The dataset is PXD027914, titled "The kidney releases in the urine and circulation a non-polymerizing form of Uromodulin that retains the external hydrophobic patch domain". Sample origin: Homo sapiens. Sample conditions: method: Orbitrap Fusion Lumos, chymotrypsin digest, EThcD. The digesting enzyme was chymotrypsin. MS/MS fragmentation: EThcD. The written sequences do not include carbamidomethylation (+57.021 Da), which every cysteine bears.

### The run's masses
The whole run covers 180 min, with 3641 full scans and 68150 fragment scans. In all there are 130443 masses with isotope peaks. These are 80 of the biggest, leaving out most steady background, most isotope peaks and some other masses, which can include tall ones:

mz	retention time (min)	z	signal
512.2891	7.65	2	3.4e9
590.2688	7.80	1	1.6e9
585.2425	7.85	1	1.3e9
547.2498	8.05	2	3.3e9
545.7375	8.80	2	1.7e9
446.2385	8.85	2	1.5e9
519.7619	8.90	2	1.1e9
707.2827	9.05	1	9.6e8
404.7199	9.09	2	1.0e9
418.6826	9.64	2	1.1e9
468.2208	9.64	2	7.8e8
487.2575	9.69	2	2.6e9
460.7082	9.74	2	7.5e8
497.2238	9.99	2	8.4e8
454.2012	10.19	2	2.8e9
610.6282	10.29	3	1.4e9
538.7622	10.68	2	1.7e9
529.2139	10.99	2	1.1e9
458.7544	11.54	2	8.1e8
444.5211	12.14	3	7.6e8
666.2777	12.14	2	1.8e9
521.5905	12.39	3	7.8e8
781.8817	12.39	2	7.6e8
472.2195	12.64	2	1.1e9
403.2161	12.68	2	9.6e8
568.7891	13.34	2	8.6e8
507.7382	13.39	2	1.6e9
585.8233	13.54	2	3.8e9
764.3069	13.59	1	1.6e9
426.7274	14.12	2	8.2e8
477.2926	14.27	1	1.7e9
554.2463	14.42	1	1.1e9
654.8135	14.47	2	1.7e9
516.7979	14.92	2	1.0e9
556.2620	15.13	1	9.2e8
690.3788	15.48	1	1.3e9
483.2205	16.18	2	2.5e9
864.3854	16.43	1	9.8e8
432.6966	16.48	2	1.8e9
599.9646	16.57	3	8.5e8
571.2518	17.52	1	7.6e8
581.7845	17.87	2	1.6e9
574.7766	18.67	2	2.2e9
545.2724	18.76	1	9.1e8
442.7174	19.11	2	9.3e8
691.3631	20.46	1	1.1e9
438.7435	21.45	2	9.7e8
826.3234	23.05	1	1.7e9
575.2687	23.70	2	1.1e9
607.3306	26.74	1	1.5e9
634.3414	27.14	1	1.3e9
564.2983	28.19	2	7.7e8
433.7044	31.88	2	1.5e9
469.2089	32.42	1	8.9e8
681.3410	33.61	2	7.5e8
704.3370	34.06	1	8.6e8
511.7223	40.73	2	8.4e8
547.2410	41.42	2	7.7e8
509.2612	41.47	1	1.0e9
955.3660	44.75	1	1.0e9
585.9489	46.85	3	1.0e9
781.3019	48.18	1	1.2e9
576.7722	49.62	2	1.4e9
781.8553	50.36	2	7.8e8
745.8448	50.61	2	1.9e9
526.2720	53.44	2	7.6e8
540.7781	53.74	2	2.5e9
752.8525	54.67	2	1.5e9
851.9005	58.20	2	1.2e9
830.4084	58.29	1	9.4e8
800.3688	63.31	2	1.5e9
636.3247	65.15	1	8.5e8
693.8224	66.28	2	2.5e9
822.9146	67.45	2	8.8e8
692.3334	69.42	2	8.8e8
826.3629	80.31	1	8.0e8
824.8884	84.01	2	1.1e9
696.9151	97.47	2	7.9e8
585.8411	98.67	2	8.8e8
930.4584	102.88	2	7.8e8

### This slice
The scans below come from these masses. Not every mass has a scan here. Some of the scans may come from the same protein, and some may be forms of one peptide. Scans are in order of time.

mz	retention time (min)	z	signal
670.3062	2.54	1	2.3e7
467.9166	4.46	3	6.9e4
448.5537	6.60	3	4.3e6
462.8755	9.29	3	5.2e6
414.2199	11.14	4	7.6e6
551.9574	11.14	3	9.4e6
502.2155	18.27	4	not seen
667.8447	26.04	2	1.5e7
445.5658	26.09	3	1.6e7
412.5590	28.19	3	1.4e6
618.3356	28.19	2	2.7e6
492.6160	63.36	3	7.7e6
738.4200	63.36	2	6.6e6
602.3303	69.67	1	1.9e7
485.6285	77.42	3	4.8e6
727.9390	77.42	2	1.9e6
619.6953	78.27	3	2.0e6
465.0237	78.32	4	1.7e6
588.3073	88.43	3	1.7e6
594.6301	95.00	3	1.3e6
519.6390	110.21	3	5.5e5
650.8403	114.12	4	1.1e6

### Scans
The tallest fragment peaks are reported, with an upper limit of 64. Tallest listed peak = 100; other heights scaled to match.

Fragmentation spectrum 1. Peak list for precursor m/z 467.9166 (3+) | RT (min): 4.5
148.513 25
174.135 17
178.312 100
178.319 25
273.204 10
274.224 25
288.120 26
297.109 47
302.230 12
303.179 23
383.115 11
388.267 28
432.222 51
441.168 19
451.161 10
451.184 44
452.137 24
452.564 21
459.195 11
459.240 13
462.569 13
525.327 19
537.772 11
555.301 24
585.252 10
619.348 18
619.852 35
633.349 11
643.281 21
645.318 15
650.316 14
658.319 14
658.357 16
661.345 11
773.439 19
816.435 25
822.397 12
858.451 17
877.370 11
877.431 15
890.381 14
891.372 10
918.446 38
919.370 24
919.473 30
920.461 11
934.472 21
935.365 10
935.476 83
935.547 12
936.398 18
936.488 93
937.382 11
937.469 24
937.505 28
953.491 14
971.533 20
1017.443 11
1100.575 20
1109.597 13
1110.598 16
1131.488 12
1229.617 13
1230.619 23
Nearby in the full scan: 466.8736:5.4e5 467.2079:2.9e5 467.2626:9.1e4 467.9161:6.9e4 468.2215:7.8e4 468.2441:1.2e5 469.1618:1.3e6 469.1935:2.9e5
Top hit: REELRDHRKY
Probability: 99%
Not ruled out: none
Source protein: CMRF35-like molecule 9 (CD300LG, Q6UXG3)
What each peak is: c1 (174.135); c2 (303.179); c3 (432.222); c8^2 (555.301); c9^2 (619.348); c6 (816.435); z6 (858.451); c7 (953.491); z7 (971.533); z8 (1100.575); c8 (1109.597); c8 iso1 (1110.598); z9 (1229.617); z9+1 (1230.619)

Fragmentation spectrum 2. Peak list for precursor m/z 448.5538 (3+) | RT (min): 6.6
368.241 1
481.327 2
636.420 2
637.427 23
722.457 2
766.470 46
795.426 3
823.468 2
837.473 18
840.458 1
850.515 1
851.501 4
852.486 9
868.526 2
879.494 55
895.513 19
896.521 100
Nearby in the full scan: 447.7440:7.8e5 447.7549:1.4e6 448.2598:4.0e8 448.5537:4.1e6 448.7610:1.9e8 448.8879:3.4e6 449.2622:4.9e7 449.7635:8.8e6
Top hit: SRHPAENGKSNF
Probability: 60%
Not ruled out: none
Source protein: Beta-2-microglobulin (B2M, P61769), if the peptide is right
What each peak is: no assignments

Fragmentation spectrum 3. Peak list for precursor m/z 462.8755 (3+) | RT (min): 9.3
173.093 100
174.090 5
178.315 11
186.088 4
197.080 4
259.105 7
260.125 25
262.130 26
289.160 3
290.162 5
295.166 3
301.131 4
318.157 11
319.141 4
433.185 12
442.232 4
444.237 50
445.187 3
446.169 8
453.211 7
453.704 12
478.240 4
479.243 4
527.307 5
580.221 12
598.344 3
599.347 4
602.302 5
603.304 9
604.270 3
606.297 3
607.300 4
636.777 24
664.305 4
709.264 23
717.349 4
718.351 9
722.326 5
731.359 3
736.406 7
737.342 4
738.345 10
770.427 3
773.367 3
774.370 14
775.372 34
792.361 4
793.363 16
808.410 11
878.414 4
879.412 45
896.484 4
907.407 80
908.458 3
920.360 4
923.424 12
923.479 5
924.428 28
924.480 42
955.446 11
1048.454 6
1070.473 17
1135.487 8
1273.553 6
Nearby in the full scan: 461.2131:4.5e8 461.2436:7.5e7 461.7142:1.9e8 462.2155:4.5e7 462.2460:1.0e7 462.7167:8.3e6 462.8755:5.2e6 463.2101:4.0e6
Top hit: YHDM(+15.99)ENPKSHL
Probability: 99%
Not ruled out: none
Source protein: Biotinidase (BTD, P43251)
What each peak is: b2 (301.131); c2 (318.157); c3 (433.185); c4 (580.221); z10^2 (604.270); c10^2 (636.777); c5 (709.264); z7 (808.410); c7 (920.360); z8 (955.446); c8 (1048.454); z9 (1070.473); c9 (1135.487)

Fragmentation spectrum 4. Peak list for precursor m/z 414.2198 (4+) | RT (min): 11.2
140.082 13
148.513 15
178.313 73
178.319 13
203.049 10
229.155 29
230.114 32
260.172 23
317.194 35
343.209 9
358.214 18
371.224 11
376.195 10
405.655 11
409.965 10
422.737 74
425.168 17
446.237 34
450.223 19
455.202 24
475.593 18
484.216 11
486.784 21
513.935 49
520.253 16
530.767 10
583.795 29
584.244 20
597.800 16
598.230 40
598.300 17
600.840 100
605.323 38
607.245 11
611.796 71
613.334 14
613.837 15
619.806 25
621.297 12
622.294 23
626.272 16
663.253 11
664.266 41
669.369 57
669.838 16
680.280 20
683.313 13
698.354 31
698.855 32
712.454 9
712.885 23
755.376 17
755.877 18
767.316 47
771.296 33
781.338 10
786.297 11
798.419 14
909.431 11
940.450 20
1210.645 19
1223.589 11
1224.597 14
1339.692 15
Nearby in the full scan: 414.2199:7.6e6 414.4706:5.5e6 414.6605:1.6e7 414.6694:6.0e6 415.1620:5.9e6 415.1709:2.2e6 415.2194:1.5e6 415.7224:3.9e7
Top hit: KNGERIEKVEHSDL
Probability: 99%
Not ruled out: none
Source protein: Beta-2-microglobulin (B2M, P61769)
What each peak is: c2 (260.172); c3 (317.194); c6^2 (358.214); parent-17^4 (409.965); c7^2 (422.737); c4 (446.237); z4 (455.202); c12^3 (475.593); c8^2 (486.784); c13^3 (513.935); z5 (584.244); c10^2 (600.840); z10^2 (605.323); y10^2 (613.334); y10^2 iso1 (613.837); c11^2 (669.369); z11^2 (669.838); z6 (683.313); z12^2 (698.354); z12^2 iso1 (698.855); c12^2 (712.885); z13^2 (755.376); z13^2 iso1 (755.877); z8 (940.450); z10+1 (1210.645); z11+1 (1339.692)

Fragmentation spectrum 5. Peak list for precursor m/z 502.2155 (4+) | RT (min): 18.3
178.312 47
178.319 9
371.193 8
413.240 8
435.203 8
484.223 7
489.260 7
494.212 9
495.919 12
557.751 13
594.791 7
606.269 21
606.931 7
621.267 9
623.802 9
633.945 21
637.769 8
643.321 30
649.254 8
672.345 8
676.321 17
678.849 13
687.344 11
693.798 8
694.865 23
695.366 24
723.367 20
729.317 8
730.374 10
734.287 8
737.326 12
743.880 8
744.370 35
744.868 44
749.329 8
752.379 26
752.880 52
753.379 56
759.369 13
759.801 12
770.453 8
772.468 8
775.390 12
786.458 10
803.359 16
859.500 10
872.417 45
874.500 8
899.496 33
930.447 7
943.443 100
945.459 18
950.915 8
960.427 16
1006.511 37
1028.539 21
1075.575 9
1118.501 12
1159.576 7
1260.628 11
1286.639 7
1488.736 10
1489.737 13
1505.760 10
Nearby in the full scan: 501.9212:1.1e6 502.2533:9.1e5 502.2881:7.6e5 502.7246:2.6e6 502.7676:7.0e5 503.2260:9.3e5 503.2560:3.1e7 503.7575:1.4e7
Top hit: CEKDAQEVHCDEATKW
Probability: 90%
Not ruled out: none
Source protein: Biotinidase (BTD, P43251)
What each peak is: c3 (435.203); z4 (489.260); c9^2 (557.751); c15^3 (606.931); c5 (621.267); z11^2 (693.798); z12^2 (729.317); y12^2 (737.326); c6 (749.329); c12^2 (759.801)

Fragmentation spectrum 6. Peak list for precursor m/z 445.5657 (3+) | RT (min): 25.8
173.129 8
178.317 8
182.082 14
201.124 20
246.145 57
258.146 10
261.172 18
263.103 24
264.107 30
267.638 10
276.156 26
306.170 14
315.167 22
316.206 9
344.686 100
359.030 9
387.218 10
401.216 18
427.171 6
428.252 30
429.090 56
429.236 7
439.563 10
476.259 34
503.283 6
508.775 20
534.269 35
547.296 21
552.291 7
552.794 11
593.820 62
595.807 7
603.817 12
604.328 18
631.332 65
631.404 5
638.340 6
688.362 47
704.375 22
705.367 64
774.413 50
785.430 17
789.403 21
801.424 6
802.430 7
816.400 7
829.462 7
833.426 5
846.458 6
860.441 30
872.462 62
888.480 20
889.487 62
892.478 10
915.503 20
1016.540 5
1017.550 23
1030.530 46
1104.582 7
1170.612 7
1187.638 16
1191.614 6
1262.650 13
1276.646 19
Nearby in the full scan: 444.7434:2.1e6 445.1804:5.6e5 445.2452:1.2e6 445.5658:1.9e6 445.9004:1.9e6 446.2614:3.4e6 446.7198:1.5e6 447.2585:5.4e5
Top hit: GASSRATGIPDRF
Probability: 99%
Not ruled out: none
Source protein: Immunoglobulin kappa variable 3-20 (IGKV3-20, P01619)
What each peak is: y4^2 (267.638); z2 (306.170); b9^2 (401.216); parent-18^3 (439.563); c5 (476.259); z9^2 (508.775); y4 (534.269); c6 (547.296); z10^2 (552.291); c12^2 (593.820); z11^2 (595.807); y11^2 (603.817); z5 (631.332); z6 (688.362); y6 (704.375); c8 (705.367); z7 (789.403); b9 (801.424); b9 iso1 (802.430); z8 (860.441); c10 (915.503); z9 (1016.540); z9+1 (1017.550); c11 (1030.530); z10+1 (1104.582); z11+1 (1191.614); z12+1 (1262.650)

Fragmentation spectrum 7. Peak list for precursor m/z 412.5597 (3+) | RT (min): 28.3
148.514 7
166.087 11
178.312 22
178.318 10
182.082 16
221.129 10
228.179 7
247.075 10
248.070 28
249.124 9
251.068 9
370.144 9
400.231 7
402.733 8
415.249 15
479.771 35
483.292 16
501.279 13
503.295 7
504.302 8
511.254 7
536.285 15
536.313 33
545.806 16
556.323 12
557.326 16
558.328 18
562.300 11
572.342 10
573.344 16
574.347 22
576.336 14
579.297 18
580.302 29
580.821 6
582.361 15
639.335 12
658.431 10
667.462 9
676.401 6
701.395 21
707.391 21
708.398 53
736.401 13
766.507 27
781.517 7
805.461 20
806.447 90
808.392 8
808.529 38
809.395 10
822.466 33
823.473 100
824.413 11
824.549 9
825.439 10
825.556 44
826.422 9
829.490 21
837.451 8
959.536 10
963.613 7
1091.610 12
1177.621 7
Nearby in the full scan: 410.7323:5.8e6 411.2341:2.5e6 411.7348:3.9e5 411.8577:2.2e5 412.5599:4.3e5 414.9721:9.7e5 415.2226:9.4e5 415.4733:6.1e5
Top hit: ERPTLSKELY
Probability: 99%
Not ruled out: none
Source protein: Biotinidase (BTD, P43251)
What each peak is: y1 (182.082); c3 (400.231); c7^2 (415.249); c8^2 (479.771); c4 (501.279); z4 (536.285); c9^2 (536.313); z9^2 (545.806); y5 (639.335); c6 (701.395); z6 (736.401); c7 (829.490); z7 (837.451); z9+1 (1091.610)

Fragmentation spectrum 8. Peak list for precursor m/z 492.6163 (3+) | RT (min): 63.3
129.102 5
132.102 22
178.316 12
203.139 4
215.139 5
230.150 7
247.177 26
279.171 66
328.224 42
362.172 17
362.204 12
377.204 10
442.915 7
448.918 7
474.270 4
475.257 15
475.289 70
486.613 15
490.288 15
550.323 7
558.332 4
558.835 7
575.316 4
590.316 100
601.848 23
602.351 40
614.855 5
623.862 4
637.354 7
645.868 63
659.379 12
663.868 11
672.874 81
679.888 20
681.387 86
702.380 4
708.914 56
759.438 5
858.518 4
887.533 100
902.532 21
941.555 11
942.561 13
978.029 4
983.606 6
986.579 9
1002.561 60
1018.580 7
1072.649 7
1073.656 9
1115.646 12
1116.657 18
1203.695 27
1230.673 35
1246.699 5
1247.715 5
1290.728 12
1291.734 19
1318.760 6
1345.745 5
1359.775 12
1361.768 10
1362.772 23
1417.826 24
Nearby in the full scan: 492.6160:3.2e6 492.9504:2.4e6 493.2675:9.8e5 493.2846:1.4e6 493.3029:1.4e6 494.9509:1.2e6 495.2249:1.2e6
Top hit: TKDIDKAITISSAL
Probability: 99%
Not ruled out: none
Source protein: Aldehyde dehydrogenase 1A1 (ALDH1A1, P00352)
What each peak is: y1 (132.102); y2 (203.139); int(IT) (215.139); b2 (230.150); c2 (247.177); int(ITI) (328.224); c3 (362.204); y4 (377.204); z5 (474.270); c4 (475.289); parent-18^3 (486.613); y5 (490.288); b10^2 (550.323); c10^2 (558.835); z6 (575.316); c5 (590.316); c11^2 (602.351); b12^2 (637.354); c12^2 (645.868); b13-18^2 (663.868); b13^2 (672.874); z13^2 (679.888); c13^2 (681.387); z8 (759.438); z9 (887.533); c8 (902.532); z10 (1002.561); y10 (1018.580); z11 (1115.646); c10 (1116.657); c11 (1203.695); z12 (1230.673); y12 (1246.699); c12 (1290.728); z13+1 (1359.775); c13 (1361.768)

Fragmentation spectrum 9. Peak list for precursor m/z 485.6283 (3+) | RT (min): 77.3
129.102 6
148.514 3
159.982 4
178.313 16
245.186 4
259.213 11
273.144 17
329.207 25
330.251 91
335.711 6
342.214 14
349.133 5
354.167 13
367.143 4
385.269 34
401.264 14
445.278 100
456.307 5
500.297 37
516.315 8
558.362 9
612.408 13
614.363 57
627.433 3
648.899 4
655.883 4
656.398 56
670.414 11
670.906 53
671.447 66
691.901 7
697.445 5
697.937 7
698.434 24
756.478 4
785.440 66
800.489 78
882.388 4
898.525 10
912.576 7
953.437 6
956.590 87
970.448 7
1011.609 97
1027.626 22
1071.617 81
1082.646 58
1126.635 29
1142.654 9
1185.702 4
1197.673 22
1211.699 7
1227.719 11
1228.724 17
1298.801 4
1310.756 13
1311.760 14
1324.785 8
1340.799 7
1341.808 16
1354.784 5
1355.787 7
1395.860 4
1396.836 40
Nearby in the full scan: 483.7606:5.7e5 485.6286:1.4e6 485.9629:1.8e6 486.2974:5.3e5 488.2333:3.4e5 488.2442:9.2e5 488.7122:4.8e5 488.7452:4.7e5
Top hit: KLADLIERDRLL
Probability: 99%
Not ruled out: none
Source protein: Aldehyde dehydrogenase 1A1 (ALDH1A1, P00352)
What each peak is: y2 (245.186); c2 (259.213); c3 (330.251); z3 (385.269); c4 (445.278); z4 (500.297); y4 (516.315); c5 (558.362); c10^2 (614.363); z11^2 (655.883); z5 (656.398); c11^2 (670.906); c6 (671.447); z6 (785.440); c7 (800.489); z7 (898.525); c8 (956.590); z8 (1011.609); y8 (1027.626); c9 (1071.617); z9 (1126.635); y9 (1142.654); z10 (1197.673); c10 (1227.719); c10 iso1 (1228.724); z11 (1310.756); z11+1 (1311.760); c11 (1340.799)

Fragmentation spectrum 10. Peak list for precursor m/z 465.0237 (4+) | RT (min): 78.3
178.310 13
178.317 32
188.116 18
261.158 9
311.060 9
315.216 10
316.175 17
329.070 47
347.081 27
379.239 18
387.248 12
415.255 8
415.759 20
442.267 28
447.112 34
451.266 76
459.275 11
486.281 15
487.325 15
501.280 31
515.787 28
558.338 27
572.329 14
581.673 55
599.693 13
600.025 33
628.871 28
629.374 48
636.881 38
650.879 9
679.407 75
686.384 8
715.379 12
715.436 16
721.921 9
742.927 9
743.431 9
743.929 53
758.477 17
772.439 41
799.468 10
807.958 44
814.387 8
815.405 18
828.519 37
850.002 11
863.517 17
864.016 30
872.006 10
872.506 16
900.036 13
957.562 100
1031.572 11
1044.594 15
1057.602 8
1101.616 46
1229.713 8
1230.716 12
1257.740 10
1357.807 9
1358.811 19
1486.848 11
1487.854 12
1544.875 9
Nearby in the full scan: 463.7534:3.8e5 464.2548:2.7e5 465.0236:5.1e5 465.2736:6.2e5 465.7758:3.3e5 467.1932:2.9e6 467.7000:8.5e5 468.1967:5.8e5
Top hit: DKILDLIESGKKEGAKL
Probability: 99%
Not ruled out: none
Source protein: Aldehyde dehydrogenase 1A1 (ALDH1A1, P00352)
What each peak is: c2 (261.158); z3 (315.216); z7^2 (379.239); y7^2 (387.248); y8^2 (415.759); z9^2 (451.266); y9^2 (459.275); c4 (487.325); z5 (501.280); z10^2 (515.787); z11^2 (572.329); c16^3 (581.673); z12^2 (628.871); z6 (629.374); y12^2 (636.881); c12^2 (679.407); z13^2 (686.384); c6 (715.436); z14^2 (742.927); z14^2 iso1 (743.431); c13^2 (743.929); z7+1 (758.477); c14^2 (772.439); z15^2 (799.468); c15^2 (807.958); c7 (828.519); z16^2 (863.517); z16^2 iso1 (864.016); c16^2 (872.006); c16^2 iso1 (872.506); c8 (957.562); z10+1 (1031.572); c9 (1044.594); c10 (1101.616); c11 (1229.713); c11 iso1 (1230.716); z12+1 (1257.740); c12 (1357.807); c13 (1486.848); c13 iso1 (1487.854)

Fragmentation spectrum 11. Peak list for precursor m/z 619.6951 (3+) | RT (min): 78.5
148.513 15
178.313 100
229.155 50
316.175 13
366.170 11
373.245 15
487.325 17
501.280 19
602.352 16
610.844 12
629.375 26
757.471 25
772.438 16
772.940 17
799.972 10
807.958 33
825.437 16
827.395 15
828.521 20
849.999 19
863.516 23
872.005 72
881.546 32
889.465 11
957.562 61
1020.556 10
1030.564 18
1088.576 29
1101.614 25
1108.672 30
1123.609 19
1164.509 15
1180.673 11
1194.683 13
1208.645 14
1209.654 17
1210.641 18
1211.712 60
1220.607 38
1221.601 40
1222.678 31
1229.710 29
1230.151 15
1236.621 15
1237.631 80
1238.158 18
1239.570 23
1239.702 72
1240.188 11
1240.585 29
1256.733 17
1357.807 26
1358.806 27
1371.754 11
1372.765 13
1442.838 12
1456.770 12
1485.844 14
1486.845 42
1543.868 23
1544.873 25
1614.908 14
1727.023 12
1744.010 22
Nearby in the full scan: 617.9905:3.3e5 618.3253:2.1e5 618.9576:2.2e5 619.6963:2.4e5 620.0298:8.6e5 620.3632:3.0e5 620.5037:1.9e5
The same neutral mass as scan 10, in a different charge state and at about the same time. Shared peaks include that scan's c12, c13, c14^2, c15^2, c16^2, z5, z6 and z16^2.
Top hit: DKILDLIESGKKEGAKL
Probability: 99%
Not ruled out: none
Source protein: Aldehyde dehydrogenase 1A1 (ALDH1A1, P00352)
What each peak is: z4+1 (373.245); c4 (487.325); z5 (501.280); c5 (602.352); z6 (629.375); z7 (757.471); c14^2 (772.438); c14^2 iso1 (772.940); c15^2 (807.958); c7 (828.521); z16^2 (863.516); c16^2 (872.005); c8 (957.562); z10 (1030.564); c10 (1101.614); b11-18 (1194.683); c11 (1229.710); z12 (1256.733); c12 (1357.807); c12 iso1 (1358.806); z13 (1371.754); z13+1 (1372.765); z14+1 (1485.844); c13 (1486.845); c14 (1543.868); c14 iso1 (1544.873); c15 (1614.908); z16+1 (1727.023)

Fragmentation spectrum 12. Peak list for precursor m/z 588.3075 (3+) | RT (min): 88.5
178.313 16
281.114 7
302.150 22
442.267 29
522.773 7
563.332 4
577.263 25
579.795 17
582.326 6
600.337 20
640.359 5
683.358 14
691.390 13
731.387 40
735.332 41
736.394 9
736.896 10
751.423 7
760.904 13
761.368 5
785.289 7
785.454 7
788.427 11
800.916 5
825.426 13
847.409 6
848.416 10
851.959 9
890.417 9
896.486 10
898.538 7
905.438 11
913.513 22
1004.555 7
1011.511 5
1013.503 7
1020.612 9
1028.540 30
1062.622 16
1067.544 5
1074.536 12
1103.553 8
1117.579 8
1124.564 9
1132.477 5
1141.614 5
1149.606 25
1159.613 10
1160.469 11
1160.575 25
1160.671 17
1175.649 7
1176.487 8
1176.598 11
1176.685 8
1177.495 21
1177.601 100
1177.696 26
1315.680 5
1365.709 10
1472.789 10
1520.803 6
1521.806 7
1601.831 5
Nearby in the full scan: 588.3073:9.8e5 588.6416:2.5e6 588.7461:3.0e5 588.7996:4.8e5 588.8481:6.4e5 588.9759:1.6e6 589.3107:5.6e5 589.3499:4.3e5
Top hit: TRHEPIGVCGQIIPW
Probability: 90%
Not ruled out: none
Source protein: Aldehyde dehydrogenase 1A1 (ALDH1A1, P00352) (or a close relative)
What each peak is: y2 (302.150); z5 (640.359); c12^2 (683.358); b13^2 (731.387); c6 (751.423); c14^2 (788.427); z9 (1013.503); c9 (1067.544); c10 (1124.564); c12 (1365.709)
Looks chimeric with: GTIGIGTPAQDF [z=2] - y2 (281.114); b5 (442.267); y5 (577.263); b7 (600.337); y7 (735.332); y8 (848.416); b10 (896.486); y9 (905.438); b11 (1011.511)

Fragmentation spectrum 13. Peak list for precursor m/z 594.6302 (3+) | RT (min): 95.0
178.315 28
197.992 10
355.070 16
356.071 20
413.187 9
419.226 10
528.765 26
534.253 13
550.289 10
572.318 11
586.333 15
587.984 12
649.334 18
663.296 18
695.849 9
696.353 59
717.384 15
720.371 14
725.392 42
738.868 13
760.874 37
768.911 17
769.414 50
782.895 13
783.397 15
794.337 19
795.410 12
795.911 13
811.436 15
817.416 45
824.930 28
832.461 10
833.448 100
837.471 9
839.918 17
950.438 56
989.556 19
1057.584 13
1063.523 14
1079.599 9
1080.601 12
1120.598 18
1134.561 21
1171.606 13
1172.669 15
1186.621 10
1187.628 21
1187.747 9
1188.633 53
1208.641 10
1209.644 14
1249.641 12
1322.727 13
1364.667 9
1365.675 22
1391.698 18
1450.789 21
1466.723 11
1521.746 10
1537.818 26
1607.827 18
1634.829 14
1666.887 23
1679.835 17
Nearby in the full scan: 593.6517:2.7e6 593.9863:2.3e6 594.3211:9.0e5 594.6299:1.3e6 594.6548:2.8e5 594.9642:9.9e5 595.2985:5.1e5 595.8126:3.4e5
Top hit: SNVTDEMRIAKEEIF
Probability: 99%
Not ruled out: none
Source protein: Aldehyde dehydrogenase 1A1 (ALDH1A1, P00352)
What each peak is: c4 (419.226); c5 (534.253); z5 (649.334); c6 (663.296); c12^2 (696.353); z6 (720.371); c13^2 (760.874); z13^2 (782.895); z13^2 iso1 (783.397); c7 (794.337); c14^2 (817.416); z7 (833.448); z14^2 (839.918); c8 (950.438); z8 (989.556); c9 (1063.523); z9 (1120.598); c10 (1134.561); z10 (1249.641); z11 (1364.667); z11+1 (1365.675); c12 (1391.698); z12+1 (1466.723); z14+1 (1679.835)

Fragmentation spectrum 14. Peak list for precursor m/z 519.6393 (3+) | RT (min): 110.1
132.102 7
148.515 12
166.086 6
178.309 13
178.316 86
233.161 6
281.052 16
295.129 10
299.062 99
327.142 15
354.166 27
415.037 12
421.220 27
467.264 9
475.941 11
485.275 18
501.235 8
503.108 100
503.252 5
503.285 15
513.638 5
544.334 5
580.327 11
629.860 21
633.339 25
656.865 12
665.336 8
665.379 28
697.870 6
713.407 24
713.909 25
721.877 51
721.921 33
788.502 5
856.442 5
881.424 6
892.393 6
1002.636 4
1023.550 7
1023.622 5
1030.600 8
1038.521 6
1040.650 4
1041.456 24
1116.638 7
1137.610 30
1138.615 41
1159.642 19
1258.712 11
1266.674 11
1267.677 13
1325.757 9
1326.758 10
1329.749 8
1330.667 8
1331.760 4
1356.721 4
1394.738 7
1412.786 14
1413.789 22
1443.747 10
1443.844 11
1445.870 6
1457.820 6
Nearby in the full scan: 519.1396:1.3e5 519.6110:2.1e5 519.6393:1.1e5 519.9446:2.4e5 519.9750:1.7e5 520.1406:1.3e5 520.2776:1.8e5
Top hit: KSRLDTLAQEVALL
Probability: 98%
Not ruled out: none
Source protein: Tetranectin (CLEC3B, P05452)
What each peak is: y1 (132.102); c2 (233.161); parent-18^3 (513.638); y5 (544.334); c10^2 (580.327); c11^2 (629.860); b12^2 (656.865); c12^2 (665.379); b13^2 (713.407); b13^2 iso1 (713.909); c13^2 (721.921); c9 (1030.600); c10 (1159.642); c11 (1258.712); z12 (1325.757); z12+1 (1326.758); c12 (1329.749); z13 (1412.786); z13+1 (1413.789)

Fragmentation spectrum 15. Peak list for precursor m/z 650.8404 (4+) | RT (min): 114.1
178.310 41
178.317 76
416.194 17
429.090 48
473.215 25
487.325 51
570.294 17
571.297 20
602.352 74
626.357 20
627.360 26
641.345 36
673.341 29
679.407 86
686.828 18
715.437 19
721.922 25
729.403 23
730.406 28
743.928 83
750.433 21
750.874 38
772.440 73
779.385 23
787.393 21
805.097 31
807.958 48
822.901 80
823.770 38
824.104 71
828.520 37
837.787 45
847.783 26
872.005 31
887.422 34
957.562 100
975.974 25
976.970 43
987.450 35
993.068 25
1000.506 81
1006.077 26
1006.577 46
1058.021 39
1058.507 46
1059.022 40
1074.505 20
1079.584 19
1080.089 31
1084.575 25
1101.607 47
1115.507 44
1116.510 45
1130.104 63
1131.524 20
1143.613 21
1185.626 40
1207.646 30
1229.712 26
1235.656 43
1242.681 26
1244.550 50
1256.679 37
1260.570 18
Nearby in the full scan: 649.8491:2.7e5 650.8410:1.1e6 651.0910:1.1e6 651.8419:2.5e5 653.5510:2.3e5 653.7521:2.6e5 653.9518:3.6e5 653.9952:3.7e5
Compared with scan 10, this peptide measures about 743.27 Da heavier. Recurring here: scan 10's c8, c10, c11, c12^2, c13^2, c14^2, c15^2 and c16^2. Moved by the same mass, divided by the ion's charge: scan 10's y8^2 to 787.393 (y15^2 here), z5 to 1244.550 (z12 here), z7^2 to 750.874 (z14^2 here), z9^2 to 822.901 (z16^2 here), z10^2 to 887.422 (z17^2 here).
Top hit: DKILDLIESGKKEGAKLECGGGPW
Probability: 99%
Not ruled out: none
Source protein: Aldehyde dehydrogenase 1A1 (ALDH1A1, P00352)
What each peak is: y4 (416.194); y5 (473.215); c4 (487.325); c5 (602.352); c12^2 (679.407); z13^2 (686.828); c6 (715.437); c13^2 (743.928); z14^2 (750.874); c14^2 (772.440); z15^2 (779.385); y15^2 (787.393); c23^3 (805.097); c15^2 (807.958); z16^2 (822.901); z23^3 (823.770); z23^3 iso1 (824.104); c7 (828.520); c16^2 (872.005); z17^2 (887.422); c8 (957.562); z9 (987.450); c18^2 (993.068); z19^2 (1000.506); z20^2 (1058.021); y10 (1074.505); c10 (1101.607); z11 (1115.507); z11+1 (1116.510); c21^2 (1130.104); y11 (1131.524); c11 (1229.712); z12 (1244.550); y12 (1260.570)

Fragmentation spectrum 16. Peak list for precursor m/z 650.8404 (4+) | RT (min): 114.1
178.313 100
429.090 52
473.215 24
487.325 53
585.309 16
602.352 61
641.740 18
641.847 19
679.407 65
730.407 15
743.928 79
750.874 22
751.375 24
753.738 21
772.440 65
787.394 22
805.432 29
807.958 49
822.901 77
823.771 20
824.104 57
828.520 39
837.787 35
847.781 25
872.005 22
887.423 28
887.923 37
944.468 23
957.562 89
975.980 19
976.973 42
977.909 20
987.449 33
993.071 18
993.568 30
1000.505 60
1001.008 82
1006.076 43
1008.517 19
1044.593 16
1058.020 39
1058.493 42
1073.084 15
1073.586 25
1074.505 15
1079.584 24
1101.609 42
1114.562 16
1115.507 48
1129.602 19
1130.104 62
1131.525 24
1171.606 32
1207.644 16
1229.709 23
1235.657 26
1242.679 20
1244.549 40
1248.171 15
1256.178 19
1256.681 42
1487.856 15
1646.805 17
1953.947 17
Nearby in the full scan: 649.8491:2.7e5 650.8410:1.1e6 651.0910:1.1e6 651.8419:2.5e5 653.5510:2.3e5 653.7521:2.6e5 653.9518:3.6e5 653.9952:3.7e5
Same precursor as scan 15 and at about the same time. The peaks in common include scan 15's z11, z12, z14^2, z16^2, z17^2, z19^2, z20^2 and z23^3.
Top hit: DKILDLIESGKKEGAKLECGGGPW
Probability: 99%
Not ruled out: none
Source protein: Aldehyde dehydrogenase 1A1 (ALDH1A1, P00352)
What each peak is: y5 (473.215); c4 (487.325); c5 (602.352); c12^2 (679.407); c13^2 (743.928); z14^2 (750.874); z14^2 iso1 (751.375); c21^3 (753.738); c14^2 (772.440); y15^2 (787.394); c15^2 (807.958); z16^2 (822.901); z23^3 (823.771); z23^3 iso1 (824.104); c7 (828.520); c16^2 (872.005); z17^2 (887.423); z17^2 iso1 (887.923); c8 (957.562); z9 (987.449); c18^2 (993.071); c18^2 iso1 (993.568); z19^2 (1000.505); z19^2 iso1 (1001.008); y19^2 (1008.517); c9 (1044.593); z20^2 (1058.020); z10 (1058.493); c19^2 (1073.084); c19^2 iso1 (1073.586); y10 (1074.505); c10 (1101.609); z21^2 (1114.562); z11 (1115.507); c21^2 (1130.104); y11 (1131.525); c11 (1229.709); z12 (1244.549)

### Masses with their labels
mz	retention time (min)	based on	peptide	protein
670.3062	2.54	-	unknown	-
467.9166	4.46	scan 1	REELRDHRKY	CD300LG
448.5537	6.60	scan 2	SRHPAENGKSNF (uncertain)	B2M, if the peptide is right
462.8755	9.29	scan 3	YHDM(+15.99)ENPKSHL	BTD
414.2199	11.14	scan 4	KNGERIEKVEHSDL	B2M
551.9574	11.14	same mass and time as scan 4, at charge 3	KNGERIEKVEHSDL	B2M
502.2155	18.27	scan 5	CEKDAQEVHCDEATKW	BTD
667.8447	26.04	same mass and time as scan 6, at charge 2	GASSRATGIPDRF	IGKV3-20
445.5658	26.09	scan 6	GASSRATGIPDRF	IGKV3-20
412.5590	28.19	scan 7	ERPTLSKELY	BTD
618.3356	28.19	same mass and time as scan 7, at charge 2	ERPTLSKELY	BTD
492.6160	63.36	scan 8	TKDIDKAITISSAL	ALDH1A1
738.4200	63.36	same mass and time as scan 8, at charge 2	TKDIDKAITISSAL	ALDH1A1
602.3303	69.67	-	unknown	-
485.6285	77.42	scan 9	KLADLIERDRLL	ALDH1A1
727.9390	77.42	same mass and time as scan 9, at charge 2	KLADLIERDRLL	ALDH1A1
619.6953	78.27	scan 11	DKILDLIESGKKEGAKL	ALDH1A1
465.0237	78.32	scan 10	DKILDLIESGKKEGAKL	ALDH1A1
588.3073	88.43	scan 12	TRHEPIGVCGQIIPW	ALDH1A1 (or a close relative)
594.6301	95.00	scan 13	SNVTDEMRIAKEEIF	ALDH1A1
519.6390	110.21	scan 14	KSRLDTLAQEVALL	CLEC3B
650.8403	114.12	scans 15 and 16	DKILDLIESGKKEGAKLECGGGPW	ALDH1A1

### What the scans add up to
- Scans 3, 5 and 7: 3 peptides of Biotinidase (BTD, P43251). These scans cover residues 322-332, 371-386 and 429-438 of its 543 residues.
- Scans 8, 9, 10, 11, 12, 13, 15 and 16: 6 peptides of Aldehyde dehydrogenase 1A1 (ALDH1A1, P00352). These scans cover residues 91-102, 155-169, 352-375, 388-402 and 434-447 of its 501 residues. 1 of the peptides could also come from a close relative.